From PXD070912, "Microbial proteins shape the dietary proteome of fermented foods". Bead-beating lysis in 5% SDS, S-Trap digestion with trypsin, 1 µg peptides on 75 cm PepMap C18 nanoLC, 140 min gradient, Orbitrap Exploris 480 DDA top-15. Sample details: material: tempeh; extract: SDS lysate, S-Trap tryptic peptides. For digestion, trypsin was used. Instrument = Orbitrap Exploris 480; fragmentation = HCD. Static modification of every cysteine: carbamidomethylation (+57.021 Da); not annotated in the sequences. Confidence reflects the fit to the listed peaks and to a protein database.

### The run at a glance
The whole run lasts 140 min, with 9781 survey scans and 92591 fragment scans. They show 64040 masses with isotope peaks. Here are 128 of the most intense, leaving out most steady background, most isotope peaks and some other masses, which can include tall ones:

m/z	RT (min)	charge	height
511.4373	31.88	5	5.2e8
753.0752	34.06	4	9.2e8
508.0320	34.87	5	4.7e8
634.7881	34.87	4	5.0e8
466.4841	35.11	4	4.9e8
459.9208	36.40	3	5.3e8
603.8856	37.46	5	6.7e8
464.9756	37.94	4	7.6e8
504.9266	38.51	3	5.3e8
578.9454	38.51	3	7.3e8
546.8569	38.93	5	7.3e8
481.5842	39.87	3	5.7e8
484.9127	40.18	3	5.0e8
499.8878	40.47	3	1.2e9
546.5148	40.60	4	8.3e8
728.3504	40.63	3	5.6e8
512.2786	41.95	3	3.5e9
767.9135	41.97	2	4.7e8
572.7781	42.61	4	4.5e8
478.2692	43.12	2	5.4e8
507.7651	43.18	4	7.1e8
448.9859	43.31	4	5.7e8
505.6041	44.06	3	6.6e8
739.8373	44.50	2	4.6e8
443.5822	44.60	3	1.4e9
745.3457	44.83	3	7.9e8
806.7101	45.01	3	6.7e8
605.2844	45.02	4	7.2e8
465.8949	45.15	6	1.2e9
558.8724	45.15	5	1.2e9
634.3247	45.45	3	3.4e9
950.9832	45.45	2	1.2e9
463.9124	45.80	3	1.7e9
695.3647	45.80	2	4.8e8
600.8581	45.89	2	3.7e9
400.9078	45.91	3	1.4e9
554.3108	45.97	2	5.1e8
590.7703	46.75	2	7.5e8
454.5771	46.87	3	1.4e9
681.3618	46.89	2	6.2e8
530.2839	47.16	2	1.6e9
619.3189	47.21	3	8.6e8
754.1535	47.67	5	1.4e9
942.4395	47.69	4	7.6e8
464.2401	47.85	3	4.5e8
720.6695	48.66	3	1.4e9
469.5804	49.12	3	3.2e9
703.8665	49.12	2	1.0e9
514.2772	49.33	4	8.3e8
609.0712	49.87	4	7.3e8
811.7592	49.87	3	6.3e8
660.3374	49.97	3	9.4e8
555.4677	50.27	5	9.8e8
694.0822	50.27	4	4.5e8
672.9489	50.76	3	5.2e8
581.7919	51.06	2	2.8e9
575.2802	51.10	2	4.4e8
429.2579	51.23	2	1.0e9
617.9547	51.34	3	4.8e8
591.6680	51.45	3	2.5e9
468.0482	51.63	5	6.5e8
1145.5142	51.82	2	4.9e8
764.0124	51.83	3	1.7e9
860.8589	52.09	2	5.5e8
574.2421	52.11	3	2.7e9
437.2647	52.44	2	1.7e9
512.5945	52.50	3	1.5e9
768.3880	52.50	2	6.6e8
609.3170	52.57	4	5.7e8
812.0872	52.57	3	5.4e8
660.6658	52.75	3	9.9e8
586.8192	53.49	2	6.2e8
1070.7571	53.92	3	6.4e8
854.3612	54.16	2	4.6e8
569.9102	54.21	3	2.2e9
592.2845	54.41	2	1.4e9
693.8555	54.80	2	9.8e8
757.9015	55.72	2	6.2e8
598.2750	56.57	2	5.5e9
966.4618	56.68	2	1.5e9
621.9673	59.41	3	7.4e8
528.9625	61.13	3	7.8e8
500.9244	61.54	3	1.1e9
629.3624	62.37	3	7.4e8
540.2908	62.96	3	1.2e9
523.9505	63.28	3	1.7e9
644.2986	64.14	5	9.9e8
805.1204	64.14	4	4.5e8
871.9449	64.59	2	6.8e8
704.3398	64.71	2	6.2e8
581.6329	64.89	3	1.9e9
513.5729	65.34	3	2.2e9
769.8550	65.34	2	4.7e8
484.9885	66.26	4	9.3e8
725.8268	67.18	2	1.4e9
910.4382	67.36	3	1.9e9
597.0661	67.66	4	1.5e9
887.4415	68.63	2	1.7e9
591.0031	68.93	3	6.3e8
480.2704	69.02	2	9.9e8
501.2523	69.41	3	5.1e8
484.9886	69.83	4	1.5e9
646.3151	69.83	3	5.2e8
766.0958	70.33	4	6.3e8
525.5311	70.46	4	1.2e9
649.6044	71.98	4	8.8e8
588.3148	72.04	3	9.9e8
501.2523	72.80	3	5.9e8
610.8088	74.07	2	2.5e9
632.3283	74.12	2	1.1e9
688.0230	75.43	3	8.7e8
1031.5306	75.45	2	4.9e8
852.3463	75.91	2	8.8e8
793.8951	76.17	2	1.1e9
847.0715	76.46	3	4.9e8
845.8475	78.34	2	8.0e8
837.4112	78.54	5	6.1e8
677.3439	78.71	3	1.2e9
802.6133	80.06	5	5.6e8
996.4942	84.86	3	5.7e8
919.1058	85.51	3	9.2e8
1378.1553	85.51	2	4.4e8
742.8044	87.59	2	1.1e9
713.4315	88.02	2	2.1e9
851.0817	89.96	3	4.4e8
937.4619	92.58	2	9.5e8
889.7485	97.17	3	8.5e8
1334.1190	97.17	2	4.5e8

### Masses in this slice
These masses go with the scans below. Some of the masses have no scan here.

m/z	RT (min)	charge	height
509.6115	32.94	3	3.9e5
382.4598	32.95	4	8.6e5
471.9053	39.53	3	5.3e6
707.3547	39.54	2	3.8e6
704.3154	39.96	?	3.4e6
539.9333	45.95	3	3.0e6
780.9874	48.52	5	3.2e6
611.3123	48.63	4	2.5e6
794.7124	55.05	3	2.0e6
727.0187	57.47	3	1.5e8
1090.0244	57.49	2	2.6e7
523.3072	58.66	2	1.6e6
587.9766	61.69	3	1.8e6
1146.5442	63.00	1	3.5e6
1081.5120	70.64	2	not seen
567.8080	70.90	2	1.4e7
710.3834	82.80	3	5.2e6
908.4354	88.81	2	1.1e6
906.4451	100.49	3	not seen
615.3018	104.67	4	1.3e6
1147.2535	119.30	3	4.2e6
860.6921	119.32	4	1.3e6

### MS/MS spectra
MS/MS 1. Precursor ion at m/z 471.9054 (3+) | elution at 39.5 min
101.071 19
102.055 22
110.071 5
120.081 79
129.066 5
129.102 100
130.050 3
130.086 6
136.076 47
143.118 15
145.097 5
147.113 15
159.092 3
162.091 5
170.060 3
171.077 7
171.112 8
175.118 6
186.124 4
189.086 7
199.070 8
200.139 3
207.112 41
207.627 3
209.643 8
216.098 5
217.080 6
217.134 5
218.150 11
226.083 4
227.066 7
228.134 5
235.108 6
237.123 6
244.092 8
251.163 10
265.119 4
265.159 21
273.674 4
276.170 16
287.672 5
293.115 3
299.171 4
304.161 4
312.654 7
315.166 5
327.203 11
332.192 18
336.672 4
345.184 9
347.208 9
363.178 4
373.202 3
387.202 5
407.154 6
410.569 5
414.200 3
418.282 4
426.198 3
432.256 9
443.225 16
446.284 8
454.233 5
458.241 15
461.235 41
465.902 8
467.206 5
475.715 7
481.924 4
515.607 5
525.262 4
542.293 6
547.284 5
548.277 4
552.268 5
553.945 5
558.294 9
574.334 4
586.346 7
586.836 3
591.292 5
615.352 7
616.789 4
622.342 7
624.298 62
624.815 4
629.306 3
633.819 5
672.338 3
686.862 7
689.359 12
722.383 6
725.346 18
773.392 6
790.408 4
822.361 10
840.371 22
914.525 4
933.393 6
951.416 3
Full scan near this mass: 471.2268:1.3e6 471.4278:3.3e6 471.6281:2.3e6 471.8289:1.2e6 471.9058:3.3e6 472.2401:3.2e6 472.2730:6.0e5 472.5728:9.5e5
Peaks accounted for: 101.071 -> imm. Q; 102.055 -> imm. E; 120.081 -> imm. F; 129.102 -> y1-H2O; 130.086 -> y1-NH3; 136.076 -> imm. Y; 143.118 -> int. AV-CO; 147.113 -> y1; 171.112 -> int. AV; 189.086 -> int. DT-CO; 199.070 -> int. DT-H2O; 200.139 -> y2-H2O; 216.098 -> int. QD-CO; 217.080 -> int. DT; 218.150 -> y2; 228.134 -> int. VQ; 237.123 -> int. TY-CO; 244.092 -> int. QD; 265.119 -> int. TY; 276.170 -> b2; 287.672 -> b5++; 293.115 -> int. YE; 299.171 -> int. AVQ; 312.654 -> y5++; 315.166 -> y3-NH3; 332.192 -> y3; 336.672 -> b6-NH3++; 345.184 -> b6++; 347.208 -> b3; 363.178 -> y6++; 407.154 -> int. YEN; 414.200 -> int. AVQD; 443.225 -> y4-H2O; 461.235 -> y4; 465.902 -> parent-H2O+++; 475.715 -> y8-H2O++; 574.334 -> b5; 624.298 -> y5; 624.815 -> y11-H2O++; 633.819 -> y11++; 672.338 -> b6-NH3; 689.359 -> b6; 725.346 -> y6; 790.408 -> b7; 822.361 -> y7-H2O; 840.371 -> y7
Potential peptides:
1. FKAVQDTYENAK	very strong, 99%

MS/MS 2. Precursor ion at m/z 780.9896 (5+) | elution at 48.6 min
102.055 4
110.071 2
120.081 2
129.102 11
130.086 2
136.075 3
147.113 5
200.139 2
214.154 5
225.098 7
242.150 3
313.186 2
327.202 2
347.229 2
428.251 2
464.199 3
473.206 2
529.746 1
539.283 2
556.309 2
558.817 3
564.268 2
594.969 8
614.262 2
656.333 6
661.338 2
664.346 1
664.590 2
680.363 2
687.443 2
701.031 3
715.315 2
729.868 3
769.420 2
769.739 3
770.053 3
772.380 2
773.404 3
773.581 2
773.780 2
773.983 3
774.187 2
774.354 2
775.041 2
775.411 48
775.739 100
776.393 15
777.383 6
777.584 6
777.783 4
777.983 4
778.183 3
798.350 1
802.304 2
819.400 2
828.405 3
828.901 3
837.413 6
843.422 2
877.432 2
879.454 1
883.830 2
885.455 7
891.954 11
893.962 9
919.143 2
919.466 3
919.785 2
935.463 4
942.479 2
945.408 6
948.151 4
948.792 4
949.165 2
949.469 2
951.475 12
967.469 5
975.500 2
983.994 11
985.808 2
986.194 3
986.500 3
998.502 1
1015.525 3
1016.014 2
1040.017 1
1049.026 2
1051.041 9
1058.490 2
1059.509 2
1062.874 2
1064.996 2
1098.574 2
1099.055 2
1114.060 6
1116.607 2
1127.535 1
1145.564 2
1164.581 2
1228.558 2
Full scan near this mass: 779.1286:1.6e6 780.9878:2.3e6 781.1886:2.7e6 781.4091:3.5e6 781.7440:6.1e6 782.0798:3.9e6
Peaks accounted for: 102.055 -> imm. E; 110.071 -> imm. H; 120.081 -> imm. F; 129.102 -> y1-H2O; 130.086 -> y1-NH3; 136.075 -> imm. Y; 147.113 -> y1; 225.098 -> b2; 327.202 -> int. PTK; 428.251 -> int. TPTK; 464.199 -> b8-H2O++; 473.206 -> b8++; 529.746 -> b9++; 564.268 -> b10-H2O++; 594.969 -> y16+++; 614.262 -> b5; 656.333 -> y18+++; 661.338 -> y12++; 715.315 -> b6; 729.868 -> y13++; 777.383 -> parent-NH3^5; 777.584 -> parent-NH3^5 isotope; 777.783 -> parent-NH3^5 2nd isotope; 777.983 -> parent-NH3^5 3rd isotope; 798.350 -> b7-H2O; 828.405 -> b15-H2O++; 828.901 -> b15-NH3++; 837.413 -> b15++; 843.422 -> y15++; 877.432 -> y8; 885.455 -> y24+++; 891.954 -> y16++; 919.143 -> y25+++; 935.463 -> y17++; 945.408 -> b8; 948.151 -> y26+++; 967.469 -> b17++; 975.500 -> y18-NH3++; 983.994 -> y18++; 1058.490 -> b9; 1059.509 -> b19++; 1114.060 -> y20++; 1164.581 -> y21++; 1228.558 -> b11-H2O
Potential peptides:
1. SHNQFTTELSTPTKTPYPSPNIHGHHLQQQSSATK picked at isotope +1	very strong, 99%

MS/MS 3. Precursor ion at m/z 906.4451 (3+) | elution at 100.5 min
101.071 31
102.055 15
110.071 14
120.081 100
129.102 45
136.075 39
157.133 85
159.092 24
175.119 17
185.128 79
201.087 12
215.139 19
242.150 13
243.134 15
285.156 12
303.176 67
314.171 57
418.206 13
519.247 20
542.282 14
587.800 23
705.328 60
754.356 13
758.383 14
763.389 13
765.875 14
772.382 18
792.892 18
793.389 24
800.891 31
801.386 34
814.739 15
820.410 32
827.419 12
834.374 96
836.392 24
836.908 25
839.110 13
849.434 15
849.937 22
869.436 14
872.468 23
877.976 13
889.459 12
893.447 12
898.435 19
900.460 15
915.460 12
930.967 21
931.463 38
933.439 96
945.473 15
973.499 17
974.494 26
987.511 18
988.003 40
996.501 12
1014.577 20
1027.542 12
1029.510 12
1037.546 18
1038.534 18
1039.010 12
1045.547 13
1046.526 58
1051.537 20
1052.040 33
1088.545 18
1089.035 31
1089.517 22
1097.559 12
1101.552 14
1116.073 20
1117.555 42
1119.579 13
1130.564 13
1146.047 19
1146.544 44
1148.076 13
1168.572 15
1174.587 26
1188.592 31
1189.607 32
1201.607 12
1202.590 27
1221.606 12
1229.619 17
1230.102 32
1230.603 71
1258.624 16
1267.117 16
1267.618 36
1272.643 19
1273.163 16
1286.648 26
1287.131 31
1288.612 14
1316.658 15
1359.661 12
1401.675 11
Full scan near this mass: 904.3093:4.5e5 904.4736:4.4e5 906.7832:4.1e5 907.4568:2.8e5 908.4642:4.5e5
Peaks accounted for: 101.071 -> imm. Q; 102.055 -> imm. E; 157.133 -> a2; 159.092 -> imm. W; 175.119 -> y1; 185.128 -> b2; 215.139 -> int. IE-CO; 242.150 -> int. LQ; 243.134 -> int. IE; 303.176 -> y2; 314.171 -> b3; 418.206 -> y3; 519.247 -> y4; 542.282 -> b5; 705.328 -> y5; 754.356 -> b7-H2O; 772.382 -> b7; 800.891 -> b15++; 801.386 -> b15++ isotope; 834.374 -> y6; 836.392 -> b16++; 872.468 -> y15++; 900.460 -> parent-H2O+++; 933.439 -> y7; 973.499 -> y17++; 1029.510 -> y8-NH3; 1046.526 -> y8; 1088.545 -> y19++; 1117.555 -> y9; 1146.047 -> y20++; 1146.544 -> y20++ isotope; 1188.592 -> y10; 1202.590 -> y21++; 1267.117 -> y22++; 1267.618 -> y22++ isotope; 1288.612 -> b12; 1316.658 -> y11; 1401.675 -> b13
Potential peptides:
1. AIELDTESDGKELQAALVEWTDQR	very strong, 99%

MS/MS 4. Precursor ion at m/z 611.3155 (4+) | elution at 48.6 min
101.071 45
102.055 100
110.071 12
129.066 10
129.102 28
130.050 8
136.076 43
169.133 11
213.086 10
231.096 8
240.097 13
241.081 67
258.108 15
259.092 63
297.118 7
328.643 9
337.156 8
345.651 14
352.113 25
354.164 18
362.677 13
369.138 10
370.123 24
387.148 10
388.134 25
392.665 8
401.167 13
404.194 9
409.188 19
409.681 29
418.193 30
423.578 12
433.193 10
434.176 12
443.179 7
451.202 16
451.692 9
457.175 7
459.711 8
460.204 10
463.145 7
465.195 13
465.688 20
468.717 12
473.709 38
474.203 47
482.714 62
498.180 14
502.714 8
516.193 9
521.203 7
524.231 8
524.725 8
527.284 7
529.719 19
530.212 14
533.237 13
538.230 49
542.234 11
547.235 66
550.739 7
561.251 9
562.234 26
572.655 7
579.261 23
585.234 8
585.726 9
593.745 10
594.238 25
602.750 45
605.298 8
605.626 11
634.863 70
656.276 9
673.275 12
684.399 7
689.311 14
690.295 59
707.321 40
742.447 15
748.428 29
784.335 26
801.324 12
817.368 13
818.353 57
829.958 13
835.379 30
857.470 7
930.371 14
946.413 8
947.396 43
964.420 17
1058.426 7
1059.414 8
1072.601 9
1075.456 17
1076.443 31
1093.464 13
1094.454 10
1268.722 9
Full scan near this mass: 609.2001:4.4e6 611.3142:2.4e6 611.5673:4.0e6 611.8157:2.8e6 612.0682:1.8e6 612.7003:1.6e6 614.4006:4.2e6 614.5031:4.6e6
Peaks accounted for: 101.071 -> imm. Q; 102.055 -> imm. E; 110.071 -> imm. H; 129.102 -> y1-H2O; 136.076 -> imm. Y; 328.643 -> b5++; 423.578 -> y11+++; 465.195 -> b7-H2O++; 465.688 -> b7-NH3++; 474.203 -> b7++; 502.714 -> b8++; 527.284 -> int. PVSKD; 529.719 -> b9-NH3++; 538.230 -> b9++; 542.234 -> b4; 634.863 -> y11++; 656.276 -> b5; 684.399 -> y12++; 742.447 -> y6; 748.428 -> y14++; 784.335 -> b6; 829.958 -> y15++; 857.470 -> y7; 930.371 -> b7-NH3; 947.396 -> b7; 1058.426 -> b9-NH3; 1072.601 -> y9; 1075.456 -> b9; 1268.722 -> y11
Potential peptides:
1. (+42.01)-AHYQNQYGAVPVSKDPIQKEK	very strong, 99%

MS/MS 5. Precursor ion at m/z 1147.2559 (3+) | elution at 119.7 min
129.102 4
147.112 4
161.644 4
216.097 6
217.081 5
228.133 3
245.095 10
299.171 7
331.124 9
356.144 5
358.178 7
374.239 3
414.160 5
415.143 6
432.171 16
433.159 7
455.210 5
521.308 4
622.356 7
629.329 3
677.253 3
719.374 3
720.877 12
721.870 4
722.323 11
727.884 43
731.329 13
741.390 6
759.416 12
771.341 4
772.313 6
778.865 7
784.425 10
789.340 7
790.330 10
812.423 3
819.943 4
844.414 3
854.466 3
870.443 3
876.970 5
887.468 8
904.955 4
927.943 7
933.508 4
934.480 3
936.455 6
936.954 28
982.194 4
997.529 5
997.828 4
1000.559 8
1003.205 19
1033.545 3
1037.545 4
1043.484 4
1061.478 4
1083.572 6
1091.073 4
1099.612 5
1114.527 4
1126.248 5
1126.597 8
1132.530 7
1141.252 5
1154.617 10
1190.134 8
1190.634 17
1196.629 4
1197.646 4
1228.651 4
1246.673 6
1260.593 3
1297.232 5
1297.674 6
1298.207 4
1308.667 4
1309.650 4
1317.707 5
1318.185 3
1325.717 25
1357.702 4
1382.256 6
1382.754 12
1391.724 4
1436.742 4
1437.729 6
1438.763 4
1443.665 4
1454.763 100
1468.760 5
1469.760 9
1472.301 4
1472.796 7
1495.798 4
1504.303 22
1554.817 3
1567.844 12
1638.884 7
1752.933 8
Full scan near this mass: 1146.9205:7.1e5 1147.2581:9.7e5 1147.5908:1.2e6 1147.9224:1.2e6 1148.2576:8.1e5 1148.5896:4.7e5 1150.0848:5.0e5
Peaks accounted for: 129.102 -> y1-H2O; 147.112 -> y1; 216.097 -> b2; 217.081 -> int. DT; 228.133 -> int. LN; 245.095 -> int. PM(+15.99); 299.171 -> int. LNA; 331.124 -> b3; 356.144 -> int. PEE; 358.178 -> int. PM(+15.99)I; 374.239 -> y3; 414.160 -> b4-H2O; 415.143 -> b4-NH3; 432.171 -> b4; 455.210 -> int. PEEV; 521.308 -> y4; 622.356 -> y5; 629.329 -> int. PM(+15.99)IGTL; 719.374 -> y12-NH3++; 727.884 -> y12++; 759.416 -> y6; 771.341 -> b7-H2O; 772.313 -> b7-NH3; 784.425 -> y13++; 789.340 -> b7; 819.943 -> y14++; 870.443 -> y7-NH3; 876.970 -> y15++; 887.468 -> y7; 933.508 -> y16++; 1000.559 -> y8; 1043.484 -> b10-NH3; 1099.612 -> y9; 1141.252 -> parent-NH3+++; 1154.617 -> y21++; 1190.134 -> y22++; 1190.634 -> y22++ isotope; 1228.651 -> y10; 1246.673 -> y23++; 1325.717 -> y25++; 1357.702 -> y11; 1382.256 -> y26++; 1382.754 -> y26++ isotope; 1436.742 -> y12-H2O; 1437.729 -> y12-NH3; 1454.763 -> y12; 1472.301 -> y28-CH4SO++; 1472.796 -> y28-CH4SO++ isotope; 1495.798 -> y28-NH3++; 1504.303 -> y28++; 1554.817 -> y29++; 1567.844 -> y13; 1638.884 -> y14; 1752.933 -> y15
Potential peptides:
1. TNDTPM(+15.99)IGTLAGANSLLNALPEEVIQHTFNLK picked at isotope +1	strong, 90%

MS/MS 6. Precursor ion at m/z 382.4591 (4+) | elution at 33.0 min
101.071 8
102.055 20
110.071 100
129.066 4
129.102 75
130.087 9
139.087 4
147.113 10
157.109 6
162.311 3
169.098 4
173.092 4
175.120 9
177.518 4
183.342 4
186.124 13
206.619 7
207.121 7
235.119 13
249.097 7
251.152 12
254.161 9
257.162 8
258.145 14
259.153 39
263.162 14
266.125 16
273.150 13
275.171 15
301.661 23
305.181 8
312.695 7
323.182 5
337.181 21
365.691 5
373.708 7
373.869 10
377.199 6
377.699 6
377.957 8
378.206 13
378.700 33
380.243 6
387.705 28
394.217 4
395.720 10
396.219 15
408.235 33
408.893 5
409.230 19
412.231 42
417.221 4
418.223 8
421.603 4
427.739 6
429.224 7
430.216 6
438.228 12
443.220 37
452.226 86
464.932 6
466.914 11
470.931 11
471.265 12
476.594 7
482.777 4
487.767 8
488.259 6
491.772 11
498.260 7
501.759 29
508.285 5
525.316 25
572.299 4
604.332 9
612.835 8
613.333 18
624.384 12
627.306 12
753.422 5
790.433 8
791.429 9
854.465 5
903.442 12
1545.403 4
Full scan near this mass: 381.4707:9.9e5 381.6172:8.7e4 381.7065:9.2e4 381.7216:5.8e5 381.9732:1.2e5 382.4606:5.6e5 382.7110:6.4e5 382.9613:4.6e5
Peaks accounted for: 101.071 -> imm. Q; 102.055 -> imm. E; 110.071 -> imm. H; 129.066 -> int. GA; 129.102 -> y1-H2O; 130.087 -> y1-NH3; 147.113 -> y1; 173.092 -> int. AT; 206.619 -> y3++; 251.152 -> int. LH; 254.161 -> b2; 257.162 -> y2-H2O; 258.145 -> y2-NH3; 263.162 -> y4++; 266.125 -> int. HQ; 273.150 -> b5++; 275.171 -> y2; 301.661 -> b6++; 312.695 -> y5++; 337.181 -> b7++; 373.869 -> y10+++; 377.957 -> parent-H2O++++; 378.206 -> parent-NH3++++; 378.700 -> b8-H2O++; 380.243 -> a4; 387.705 -> b8++; 394.217 -> y3-H2O; 408.235 -> b4; 412.231 -> y3; 418.223 -> b12+++; 427.739 -> y7++; 443.220 -> b9-H2O++; 452.226 -> b9++; 491.772 -> y9++; 501.759 -> b10++; 508.285 -> y4-NH3; 525.316 -> y4; 624.384 -> y5; 753.422 -> y6; 854.465 -> y7; 903.442 -> b9
Potential peptides:
1. RPPGHGATEVLHQK	very strong, 99%

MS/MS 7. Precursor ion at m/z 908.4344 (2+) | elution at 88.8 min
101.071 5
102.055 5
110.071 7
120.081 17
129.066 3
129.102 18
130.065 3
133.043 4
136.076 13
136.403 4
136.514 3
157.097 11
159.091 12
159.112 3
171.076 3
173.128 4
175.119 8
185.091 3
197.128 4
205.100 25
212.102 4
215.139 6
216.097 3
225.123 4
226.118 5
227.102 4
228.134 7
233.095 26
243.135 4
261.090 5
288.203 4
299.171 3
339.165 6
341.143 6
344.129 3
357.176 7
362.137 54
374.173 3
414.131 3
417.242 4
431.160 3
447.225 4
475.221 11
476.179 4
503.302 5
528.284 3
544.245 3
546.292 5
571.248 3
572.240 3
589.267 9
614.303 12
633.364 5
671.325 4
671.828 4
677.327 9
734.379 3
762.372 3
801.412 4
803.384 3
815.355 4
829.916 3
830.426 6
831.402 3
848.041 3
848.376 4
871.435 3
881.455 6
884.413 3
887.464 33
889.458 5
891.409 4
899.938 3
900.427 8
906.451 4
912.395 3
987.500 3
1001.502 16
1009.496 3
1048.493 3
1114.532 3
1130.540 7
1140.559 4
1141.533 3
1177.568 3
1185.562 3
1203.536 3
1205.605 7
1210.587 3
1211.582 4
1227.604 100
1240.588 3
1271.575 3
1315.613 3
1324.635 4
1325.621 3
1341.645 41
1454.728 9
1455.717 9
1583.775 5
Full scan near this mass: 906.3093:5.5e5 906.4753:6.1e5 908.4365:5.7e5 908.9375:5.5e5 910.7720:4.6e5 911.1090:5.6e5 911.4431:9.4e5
Peaks accounted for: 102.055 -> imm. E; 175.119 -> y1; 205.100 -> a2; 212.102 -> int. NP; 215.139 -> int. EI-CO; 225.123 -> int. EI-H2O; 227.102 -> int. PE; 228.134 -> int. IN; 233.095 -> b2; 243.135 -> int. EI; 261.090 -> int. ME; 288.203 -> y2; 339.165 -> int. EIN-H2O; 341.143 -> int. NPE; 344.129 -> b3-H2O; 357.176 -> int. EIN; 362.137 -> b3; 374.173 -> int. MEI; 417.242 -> y3; 447.225 -> a4; 475.221 -> b4; 546.292 -> y4; 571.248 -> b5-H2O; 572.240 -> b5-NH3; 589.267 -> b5; 614.303 -> y10++; 671.325 -> y11++; 671.828 -> y11++ isotope; 677.327 -> y5; 815.355 -> b7; 887.464 -> y7; 1001.502 -> y8; 1130.540 -> y9; 1227.604 -> y10; 1341.645 -> y11; 1454.728 -> y12; 1583.775 -> y13
Potential peptides:
1. TMEINPENPIMEELR	very strong, 99%

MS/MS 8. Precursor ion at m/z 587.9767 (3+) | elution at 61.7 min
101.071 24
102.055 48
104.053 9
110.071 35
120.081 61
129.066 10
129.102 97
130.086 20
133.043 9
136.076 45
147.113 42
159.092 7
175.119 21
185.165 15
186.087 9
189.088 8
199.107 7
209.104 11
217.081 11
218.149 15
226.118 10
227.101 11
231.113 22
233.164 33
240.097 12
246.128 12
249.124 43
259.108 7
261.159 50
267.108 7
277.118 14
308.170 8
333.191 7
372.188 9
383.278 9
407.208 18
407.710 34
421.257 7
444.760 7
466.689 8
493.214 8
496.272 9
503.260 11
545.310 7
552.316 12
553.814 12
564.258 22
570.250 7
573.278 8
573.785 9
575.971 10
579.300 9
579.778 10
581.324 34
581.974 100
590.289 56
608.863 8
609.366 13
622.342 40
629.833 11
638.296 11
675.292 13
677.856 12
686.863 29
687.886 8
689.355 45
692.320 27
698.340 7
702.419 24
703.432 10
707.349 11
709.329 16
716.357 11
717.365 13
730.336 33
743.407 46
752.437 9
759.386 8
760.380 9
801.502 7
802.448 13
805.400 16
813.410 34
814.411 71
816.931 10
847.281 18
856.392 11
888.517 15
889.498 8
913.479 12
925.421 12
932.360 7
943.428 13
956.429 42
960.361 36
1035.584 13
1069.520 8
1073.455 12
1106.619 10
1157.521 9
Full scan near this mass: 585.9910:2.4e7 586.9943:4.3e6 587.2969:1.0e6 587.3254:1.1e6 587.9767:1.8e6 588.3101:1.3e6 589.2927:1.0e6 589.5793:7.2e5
Peaks accounted for: 101.071 -> imm. Q; 102.055 -> a1; 110.071 -> imm. H; 120.081 -> imm. F; 129.102 -> y1-H2O; 130.086 -> y1-NH3; 147.113 -> y1; 218.149 -> y2; 249.124 -> a2; 259.108 -> b2-H2O; 277.118 -> b2; 372.188 -> b3-H2O; 444.760 -> y8++; 553.814 -> y10++; 581.974 -> parent-H2O+++; 622.342 -> y11++; 638.296 -> b5-H2O; 677.856 -> y12-H2O++; 686.863 -> y12++; 702.419 -> y6; 707.349 -> b12-H2O++; 709.329 -> b6-H2O; 743.407 -> y13++; 856.392 -> b7-H2O; 888.517 -> y8; 943.428 -> b8-H2O; 1035.584 -> y9; 1106.619 -> y10; 1157.521 -> b10-H2O
Potential peptides:
1. EFLEHAFSVDKQIAK	very strong, 99%

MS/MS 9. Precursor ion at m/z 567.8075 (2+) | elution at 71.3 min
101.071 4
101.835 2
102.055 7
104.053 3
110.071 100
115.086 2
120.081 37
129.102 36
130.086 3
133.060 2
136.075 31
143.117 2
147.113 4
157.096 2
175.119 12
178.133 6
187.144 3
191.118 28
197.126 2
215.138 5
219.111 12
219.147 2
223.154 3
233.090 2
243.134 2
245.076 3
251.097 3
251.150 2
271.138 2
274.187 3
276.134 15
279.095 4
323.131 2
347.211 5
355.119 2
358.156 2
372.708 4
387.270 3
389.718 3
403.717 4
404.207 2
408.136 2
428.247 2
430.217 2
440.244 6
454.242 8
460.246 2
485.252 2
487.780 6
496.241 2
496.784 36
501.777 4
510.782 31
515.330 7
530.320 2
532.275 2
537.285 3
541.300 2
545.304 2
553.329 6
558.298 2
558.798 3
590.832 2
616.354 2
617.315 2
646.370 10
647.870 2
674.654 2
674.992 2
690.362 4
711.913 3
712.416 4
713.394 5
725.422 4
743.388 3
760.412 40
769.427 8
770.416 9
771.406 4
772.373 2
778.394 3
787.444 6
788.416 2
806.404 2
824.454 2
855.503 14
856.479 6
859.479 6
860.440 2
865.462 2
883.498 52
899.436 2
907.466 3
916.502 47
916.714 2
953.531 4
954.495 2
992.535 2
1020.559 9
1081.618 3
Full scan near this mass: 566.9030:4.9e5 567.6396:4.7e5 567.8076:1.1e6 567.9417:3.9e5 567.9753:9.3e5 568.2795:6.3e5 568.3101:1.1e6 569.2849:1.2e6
Peaks accounted for: 101.071 -> imm. Q; 104.053 -> imm. M; 120.081 -> imm. F; 175.119 -> y1; 191.118 -> a2; 219.111 -> b2; 271.138 -> int. GVN; 274.187 -> y2; 276.134 -> b3; 387.270 -> y3; 515.330 -> y4; 558.798 -> parent-H2O++; 646.370 -> y5; 743.388 -> y6-NH3; 760.412 -> y6; 859.479 -> y7; 916.502 -> y8
Potential peptides:
1. AFGVNMQIVR	very strong, 99%

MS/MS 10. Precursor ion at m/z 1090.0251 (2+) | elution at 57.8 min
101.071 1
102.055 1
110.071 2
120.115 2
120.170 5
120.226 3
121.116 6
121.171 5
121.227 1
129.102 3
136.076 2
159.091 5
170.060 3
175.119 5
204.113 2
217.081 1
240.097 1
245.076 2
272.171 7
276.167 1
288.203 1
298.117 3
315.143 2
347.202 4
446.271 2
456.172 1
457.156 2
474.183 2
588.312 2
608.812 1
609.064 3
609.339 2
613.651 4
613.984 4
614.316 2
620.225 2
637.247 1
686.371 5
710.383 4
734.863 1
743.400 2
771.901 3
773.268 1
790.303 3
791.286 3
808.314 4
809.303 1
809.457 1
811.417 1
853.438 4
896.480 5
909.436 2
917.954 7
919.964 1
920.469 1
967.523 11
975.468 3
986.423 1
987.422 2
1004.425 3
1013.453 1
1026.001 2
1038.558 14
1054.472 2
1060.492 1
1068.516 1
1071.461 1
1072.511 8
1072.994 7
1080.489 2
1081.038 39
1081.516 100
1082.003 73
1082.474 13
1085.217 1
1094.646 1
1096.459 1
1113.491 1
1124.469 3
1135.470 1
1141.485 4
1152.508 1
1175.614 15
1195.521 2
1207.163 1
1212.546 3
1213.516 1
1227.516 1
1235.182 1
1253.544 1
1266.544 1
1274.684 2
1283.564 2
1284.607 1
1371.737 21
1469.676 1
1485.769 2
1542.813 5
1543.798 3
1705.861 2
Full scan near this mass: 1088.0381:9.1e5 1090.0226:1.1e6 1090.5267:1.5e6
Peaks accounted for: 101.071 -> a1; 102.055 -> imm. E; 110.071 -> imm. H; 136.076 -> imm. Y; 175.119 -> y1; 217.081 -> int. TD; 245.076 -> int. DE; 276.167 -> y2; 347.202 -> y3; 446.271 -> y4; 456.172 -> b4-H2O; 457.156 -> b4-NH3; 474.183 -> b4; 588.312 -> y11++; 609.339 -> y5; 620.225 -> b5-NH3; 637.247 -> b5; 686.371 -> y13++; 710.383 -> y6; 743.400 -> y14++; 771.901 -> y15++; 790.303 -> b7-H2O; 791.286 -> b7-NH3; 808.314 -> b7; 809.457 -> y7; 853.438 -> y16++; 896.480 -> y8; 909.436 -> y17-NH3++; 917.954 -> y17++; 967.523 -> y9; 975.468 -> y18++; 986.423 -> b9-H2O; 987.422 -> b9-NH3; 1004.425 -> b9; 1026.001 -> y19++; 1038.558 -> y10; 1081.038 -> parent-H2O++; 1081.516 -> parent-NH3++; 1113.491 -> a10; 1124.469 -> b10-NH3; 1141.485 -> b10; 1175.614 -> y11; 1195.521 -> b11-NH3; 1212.546 -> b11; 1266.544 -> b12-NH3; 1274.684 -> y12; 1283.564 -> b12; 1371.737 -> y13; 1469.676 -> b14; 1485.769 -> y14; 1542.813 -> y15; 1705.861 -> y16
Potential peptides:
1. QTDEYGNPVHAASVTYVATR	very strong, 99%

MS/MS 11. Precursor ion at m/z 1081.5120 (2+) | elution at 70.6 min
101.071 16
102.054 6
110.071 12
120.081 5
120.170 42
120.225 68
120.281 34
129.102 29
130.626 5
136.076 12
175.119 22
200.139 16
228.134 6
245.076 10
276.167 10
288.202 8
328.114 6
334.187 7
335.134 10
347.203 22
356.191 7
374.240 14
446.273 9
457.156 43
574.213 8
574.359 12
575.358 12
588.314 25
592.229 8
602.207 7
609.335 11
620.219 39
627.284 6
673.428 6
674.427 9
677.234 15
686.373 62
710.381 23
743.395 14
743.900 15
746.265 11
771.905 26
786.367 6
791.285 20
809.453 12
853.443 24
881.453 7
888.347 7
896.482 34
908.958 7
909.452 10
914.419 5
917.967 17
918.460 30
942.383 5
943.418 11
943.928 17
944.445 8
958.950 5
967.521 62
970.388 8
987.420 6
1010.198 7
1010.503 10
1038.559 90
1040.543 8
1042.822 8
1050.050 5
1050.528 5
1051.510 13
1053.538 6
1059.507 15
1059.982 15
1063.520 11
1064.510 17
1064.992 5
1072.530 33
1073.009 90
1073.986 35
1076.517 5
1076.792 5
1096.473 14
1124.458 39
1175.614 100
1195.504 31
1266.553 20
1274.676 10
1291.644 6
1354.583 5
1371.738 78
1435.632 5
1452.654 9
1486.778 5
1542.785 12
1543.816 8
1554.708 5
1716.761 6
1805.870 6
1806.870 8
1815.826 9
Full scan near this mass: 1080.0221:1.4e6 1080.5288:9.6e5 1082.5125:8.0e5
Against scan 10, the neutral mass is about 17.03 Da lighter. Shared peaks include scan 10's y12, y13, y13++, y14++, y15, y15++, y16++ and y17++. Moved by the same mass: that scan's b4 to 457.156, b5 to 620.219, b7 to 791.285, b9 to 987.420, b10 to 1124.458.
Peaks accounted for: 101.071 -> imm. Q; 102.054 -> imm. E; 110.071 -> imm. H; 136.076 -> imm. Y; 175.119 -> y1; 245.076 -> int. DE; 276.167 -> y2; 328.114 -> b3; 334.187 -> int. PVH; 335.134 -> int. YGN; 347.203 -> y3; 446.273 -> y4; 457.156 -> b4; 588.314 -> y11++; 592.229 -> a5; 602.207 -> b5-H2O; 609.335 -> y5; 620.219 -> b5; 677.234 -> b6; 686.373 -> y13++; 710.381 -> y6; 743.395 -> y14++; 743.900 -> y14++ isotope; 771.905 -> y15++; 791.285 -> b7; 809.453 -> y7; 853.443 -> y16++; 888.347 -> b8; 896.482 -> y8; 908.958 -> y17-H2O++; 909.452 -> y17-NH3++; 917.967 -> y17++; 943.928 -> b18++; 967.521 -> y9; 970.388 -> b9-NH3; 987.420 -> b9; 1038.559 -> y10; 1073.009 -> parent-NH3++; 1096.473 -> a10; 1124.458 -> b10; 1175.614 -> y11; 1195.504 -> b11; 1266.553 -> b12; 1274.676 -> y12; 1371.738 -> y13; 1435.632 -> b14-NH3; 1452.654 -> b14; 1542.785 -> y15; 1716.761 -> b16; 1815.826 -> b17
Potential peptides:
1. (-17.03)-QTDEYGNPVHAASVTYVATR	very strong, 99%

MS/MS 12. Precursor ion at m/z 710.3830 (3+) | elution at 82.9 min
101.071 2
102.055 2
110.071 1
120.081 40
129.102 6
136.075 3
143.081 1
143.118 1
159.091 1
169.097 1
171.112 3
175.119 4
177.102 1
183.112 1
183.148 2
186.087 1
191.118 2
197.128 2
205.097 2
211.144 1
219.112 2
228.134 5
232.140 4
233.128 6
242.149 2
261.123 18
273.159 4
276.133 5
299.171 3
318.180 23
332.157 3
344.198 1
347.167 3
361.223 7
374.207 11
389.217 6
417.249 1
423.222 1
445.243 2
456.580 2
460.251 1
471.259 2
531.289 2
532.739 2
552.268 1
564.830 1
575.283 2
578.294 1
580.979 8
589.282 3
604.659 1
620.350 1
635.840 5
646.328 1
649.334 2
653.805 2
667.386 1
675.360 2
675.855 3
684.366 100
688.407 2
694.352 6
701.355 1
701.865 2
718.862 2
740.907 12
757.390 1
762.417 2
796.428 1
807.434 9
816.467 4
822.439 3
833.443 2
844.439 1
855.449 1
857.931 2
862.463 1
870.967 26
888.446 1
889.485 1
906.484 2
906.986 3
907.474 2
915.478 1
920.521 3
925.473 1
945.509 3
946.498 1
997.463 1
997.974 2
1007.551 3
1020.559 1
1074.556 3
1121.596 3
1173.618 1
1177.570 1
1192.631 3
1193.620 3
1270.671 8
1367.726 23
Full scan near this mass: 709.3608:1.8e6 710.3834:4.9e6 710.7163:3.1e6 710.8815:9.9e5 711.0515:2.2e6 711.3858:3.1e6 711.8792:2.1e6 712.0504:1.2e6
Peaks accounted for: 102.055 -> imm. E; 120.081 -> imm. F; 136.075 -> imm. Y; 143.118 -> a2; 169.097 -> int. AP; 171.112 -> b2; 175.119 -> y1; 177.102 -> int. GF-CO; 183.148 -> int. LP-CO; 186.087 -> int. AN; 191.118 -> int. FA-CO; 197.128 -> int. PV; 205.097 -> int. GF; 211.144 -> int. LP; 219.112 -> int. FA; 233.128 -> int. PY-CO; 261.123 -> int. PY; 276.133 -> int. GFA; 318.180 -> b3; 332.157 -> int. APY; 361.223 -> a4; 374.207 -> int. PYL; 389.217 -> b4; 423.222 -> int. PPVE; 445.243 -> int. APYL; 471.259 -> int. PYLP; 552.268 -> int. PPVEE; 604.659 -> y17+++; 635.840 -> y12++; 649.334 -> b6; 675.360 -> y13-H2O++; 675.855 -> y13-NH3++; 684.366 -> y13++; 688.407 -> y6; 740.907 -> y14++; 762.417 -> b7; 816.467 -> y8; 822.439 -> y15++; 870.967 -> y16++; 906.484 -> y17++; 906.986 -> y17++ isotope; 945.509 -> y9; 1074.556 -> y10; 1173.618 -> y11; 1270.671 -> y12; 1367.726 -> y13
Potential peptides:
1. LGFAPYLPPVEEGANSALKR	very strong, 99%

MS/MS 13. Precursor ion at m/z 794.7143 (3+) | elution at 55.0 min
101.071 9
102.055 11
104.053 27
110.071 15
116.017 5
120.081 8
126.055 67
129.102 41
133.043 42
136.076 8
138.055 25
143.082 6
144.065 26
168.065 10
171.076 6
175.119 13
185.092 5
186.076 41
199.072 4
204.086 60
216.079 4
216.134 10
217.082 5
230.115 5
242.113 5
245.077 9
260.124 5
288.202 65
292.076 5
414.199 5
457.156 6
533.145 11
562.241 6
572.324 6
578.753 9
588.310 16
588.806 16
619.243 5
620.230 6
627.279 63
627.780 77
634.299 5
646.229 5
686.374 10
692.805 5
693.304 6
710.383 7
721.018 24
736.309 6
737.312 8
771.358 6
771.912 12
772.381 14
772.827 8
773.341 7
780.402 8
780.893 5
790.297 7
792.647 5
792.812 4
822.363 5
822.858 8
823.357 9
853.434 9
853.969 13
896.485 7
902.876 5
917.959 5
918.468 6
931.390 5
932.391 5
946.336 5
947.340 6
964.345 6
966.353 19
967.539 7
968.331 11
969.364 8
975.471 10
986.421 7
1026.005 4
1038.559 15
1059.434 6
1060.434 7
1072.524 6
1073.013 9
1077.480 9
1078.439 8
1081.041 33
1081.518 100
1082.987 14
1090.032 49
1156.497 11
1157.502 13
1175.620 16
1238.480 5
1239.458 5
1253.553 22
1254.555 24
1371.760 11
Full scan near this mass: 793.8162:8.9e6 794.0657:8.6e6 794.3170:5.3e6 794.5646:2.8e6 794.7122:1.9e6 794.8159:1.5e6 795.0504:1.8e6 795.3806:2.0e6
Peaks accounted for: 101.071 -> a1; 102.055 -> imm. E; 110.071 -> imm. H; 136.076 -> imm. Y; 138.055 -> HexNAc fragment oxonium; 144.065 -> HexNAc fragment oxonium; 168.065 -> HexNAc-2H2O oxonium; 175.119 -> y1; 186.076 -> HexNAc-H2O oxonium; 204.086 -> HexNAc oxonium; 230.115 -> b2; 457.156 -> b4-NH3; 562.241 -> b10-H2O++; 588.310 -> y11++; 619.243 -> b5-H2O; 620.230 -> b5-NH3; 686.374 -> y13++; 710.383 -> y6; 771.912 -> y15++; 790.297 -> b7-H2O; 853.434 -> y16++; 896.485 -> y8; 917.959 -> y17++; 918.468 -> y17++ isotope; 967.539 -> y9; 975.471 -> y18++; 986.421 -> b9-H2O; 1026.005 -> y19++; 1038.559 -> y10; 1090.032 -> Y0++; 1175.620 -> y11; 1371.760 -> y13
Potential peptides:
1. QTDEYGNPVHAASVTYVATR and O-linked sugar of composition HexNAc1 (+203.079 Da), position not fixed by the fragments	strong, 90%

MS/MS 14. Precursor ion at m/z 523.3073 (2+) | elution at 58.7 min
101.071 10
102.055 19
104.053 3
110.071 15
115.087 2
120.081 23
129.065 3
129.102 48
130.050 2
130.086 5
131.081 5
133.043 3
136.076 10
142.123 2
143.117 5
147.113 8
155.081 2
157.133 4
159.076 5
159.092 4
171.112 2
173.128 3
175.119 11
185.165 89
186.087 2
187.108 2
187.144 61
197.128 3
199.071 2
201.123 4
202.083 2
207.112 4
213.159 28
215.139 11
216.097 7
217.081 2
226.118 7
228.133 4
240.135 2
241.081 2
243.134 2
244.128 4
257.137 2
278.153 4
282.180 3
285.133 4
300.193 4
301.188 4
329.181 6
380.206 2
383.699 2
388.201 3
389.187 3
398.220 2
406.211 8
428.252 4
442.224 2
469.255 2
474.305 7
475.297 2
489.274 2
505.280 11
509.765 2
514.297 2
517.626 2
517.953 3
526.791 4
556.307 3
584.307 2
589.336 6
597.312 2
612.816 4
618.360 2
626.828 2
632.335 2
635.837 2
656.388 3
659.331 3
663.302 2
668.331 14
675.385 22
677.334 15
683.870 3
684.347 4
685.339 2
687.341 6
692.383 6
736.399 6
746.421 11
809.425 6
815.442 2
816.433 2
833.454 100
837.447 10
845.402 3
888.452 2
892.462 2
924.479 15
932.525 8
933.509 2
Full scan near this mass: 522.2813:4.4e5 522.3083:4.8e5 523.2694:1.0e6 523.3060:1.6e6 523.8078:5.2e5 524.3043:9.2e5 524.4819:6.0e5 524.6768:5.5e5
Peaks accounted for: 101.071 -> imm. Q; 104.053 -> imm. M; 129.065 -> int. AG; 129.102 -> y1-H2O; 130.086 -> y1-NH3; 131.081 -> int. SA-CO; 143.117 -> int. GI-CO; 147.113 -> y1; 159.076 -> int. SA; 171.112 -> int. GI; 185.165 -> a2; 187.108 -> int. VS; 213.159 -> b2; 216.097 -> int. SAG; 228.133 -> int. VQ; 278.153 -> y2; 282.180 -> b3-H2O; 300.193 -> b3; 329.181 -> int. SAGI; 388.201 -> y3-H2O; 389.187 -> y3-NH3; 406.211 -> y3; 428.252 -> b5; 505.280 -> y4; 514.297 -> parent-H2O++; 618.360 -> y5; 675.385 -> y6; 746.421 -> y7; 815.442 -> y8-H2O; 816.433 -> y8-NH3; 833.454 -> y8; 932.525 -> y9
Potential peptides:
1. LVSAGIVQMK	very strong, 99%

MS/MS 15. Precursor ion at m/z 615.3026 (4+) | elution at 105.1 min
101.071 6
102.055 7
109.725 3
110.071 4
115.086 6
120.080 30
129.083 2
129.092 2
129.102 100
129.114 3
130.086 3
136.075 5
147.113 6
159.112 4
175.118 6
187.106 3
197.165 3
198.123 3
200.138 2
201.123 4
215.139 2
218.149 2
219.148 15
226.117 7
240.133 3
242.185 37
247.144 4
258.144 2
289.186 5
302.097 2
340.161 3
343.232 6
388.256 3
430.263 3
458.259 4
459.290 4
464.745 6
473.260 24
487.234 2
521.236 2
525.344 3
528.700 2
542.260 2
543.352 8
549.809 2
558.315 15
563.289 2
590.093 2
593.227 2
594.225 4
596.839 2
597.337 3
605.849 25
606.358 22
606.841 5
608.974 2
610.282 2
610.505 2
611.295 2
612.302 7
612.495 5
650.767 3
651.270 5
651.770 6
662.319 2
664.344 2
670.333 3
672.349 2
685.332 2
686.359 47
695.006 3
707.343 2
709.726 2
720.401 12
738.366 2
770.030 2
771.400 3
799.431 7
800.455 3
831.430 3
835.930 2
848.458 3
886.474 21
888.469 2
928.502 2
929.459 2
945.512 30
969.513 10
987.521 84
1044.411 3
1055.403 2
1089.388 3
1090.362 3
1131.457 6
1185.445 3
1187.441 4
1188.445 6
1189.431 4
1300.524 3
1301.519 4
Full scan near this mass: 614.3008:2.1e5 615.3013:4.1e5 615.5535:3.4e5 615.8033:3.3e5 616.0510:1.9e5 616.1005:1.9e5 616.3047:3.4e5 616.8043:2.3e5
Peaks accounted for: nothing assigned
Potential peptides: no confident match

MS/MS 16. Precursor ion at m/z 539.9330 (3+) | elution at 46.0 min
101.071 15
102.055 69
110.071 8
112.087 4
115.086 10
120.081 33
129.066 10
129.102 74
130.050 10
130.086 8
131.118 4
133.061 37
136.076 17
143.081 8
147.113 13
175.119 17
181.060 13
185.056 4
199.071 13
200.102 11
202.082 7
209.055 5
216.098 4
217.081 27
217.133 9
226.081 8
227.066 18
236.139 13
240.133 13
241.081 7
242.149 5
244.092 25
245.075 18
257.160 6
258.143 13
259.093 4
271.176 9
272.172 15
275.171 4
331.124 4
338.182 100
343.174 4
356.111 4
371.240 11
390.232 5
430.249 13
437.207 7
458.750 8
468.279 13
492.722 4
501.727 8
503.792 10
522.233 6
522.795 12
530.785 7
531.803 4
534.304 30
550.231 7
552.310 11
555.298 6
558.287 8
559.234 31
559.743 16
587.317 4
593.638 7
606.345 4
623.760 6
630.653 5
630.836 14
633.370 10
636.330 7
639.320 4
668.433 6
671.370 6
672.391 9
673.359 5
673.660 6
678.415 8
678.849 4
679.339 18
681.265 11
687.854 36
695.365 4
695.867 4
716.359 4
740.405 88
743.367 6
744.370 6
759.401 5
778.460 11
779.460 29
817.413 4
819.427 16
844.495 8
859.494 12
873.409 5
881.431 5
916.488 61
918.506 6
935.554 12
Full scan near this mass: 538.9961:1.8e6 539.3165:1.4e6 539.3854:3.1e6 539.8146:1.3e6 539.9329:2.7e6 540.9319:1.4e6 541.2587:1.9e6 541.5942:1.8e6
Peaks accounted for: 101.071 -> imm. Q; 102.055 -> imm. E; 112.087 -> imm. R-NH3; 136.076 -> imm. Y; 175.119 -> y1; 216.098 -> a2; 226.081 -> b2-H2O; 227.066 -> b2-NH3; 244.092 -> b2; 272.172 -> y2; 331.124 -> int. NSE; 371.240 -> y3; 458.750 -> y8++; 522.795 -> y9++; 534.304 -> y4; 587.317 -> y10++; 630.836 -> y11++; 633.370 -> y5; 678.849 -> y12-H2O++; 679.339 -> y12-NH3++; 687.854 -> y12++; 743.367 -> y13-NH3++; 916.488 -> y8
Potential peptides:
1. DQNSEKPGEVYVPR	very strong, 99%

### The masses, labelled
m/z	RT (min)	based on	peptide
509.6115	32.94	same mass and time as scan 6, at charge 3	RPPGHGATEVLHQK
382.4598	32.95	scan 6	RPPGHGATEVLHQK
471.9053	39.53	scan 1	FKAVQDTYENAK
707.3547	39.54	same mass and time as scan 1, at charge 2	FKAVQDTYENAK
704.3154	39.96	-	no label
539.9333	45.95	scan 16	DQNSEKPGEVYVPR
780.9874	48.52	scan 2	SHNQFTTELSTPTKTPYPSPNIHGHHLQQQSSATK picked at isotope +1
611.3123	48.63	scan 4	(+42.01)-AHYQNQYGAVPVSKDPIQKEK
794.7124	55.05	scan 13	QTDEYGNPVHAASVTYVATR plus O-linked sugar of composition HexNAc1 (+203.079 Da), site not determined
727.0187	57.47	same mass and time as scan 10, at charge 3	QTDEYGNPVHAASVTYVATR
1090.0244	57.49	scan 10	QTDEYGNPVHAASVTYVATR
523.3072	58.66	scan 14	LVSAGIVQMK
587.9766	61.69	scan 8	EFLEHAFSVDKQIAK
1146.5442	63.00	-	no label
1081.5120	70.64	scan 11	(-17.03)-QTDEYGNPVHAASVTYVATR
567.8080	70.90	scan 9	AFGVNMQIVR
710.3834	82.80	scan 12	LGFAPYLPPVEEGANSALKR
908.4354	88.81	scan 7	TMEINPENPIMEELR
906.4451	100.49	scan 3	AIELDTESDGKELQAALVEWTDQR
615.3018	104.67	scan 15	no label
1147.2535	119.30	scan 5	TNDTPM(+15.99)IGTLAGANSLLNALPEEVIQHTFNLK picked at isotope +1
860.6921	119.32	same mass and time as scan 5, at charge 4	TNDTPM(+15.99)IGTLAGANSLLNALPEEVIQHTFNLK picked at isotope +1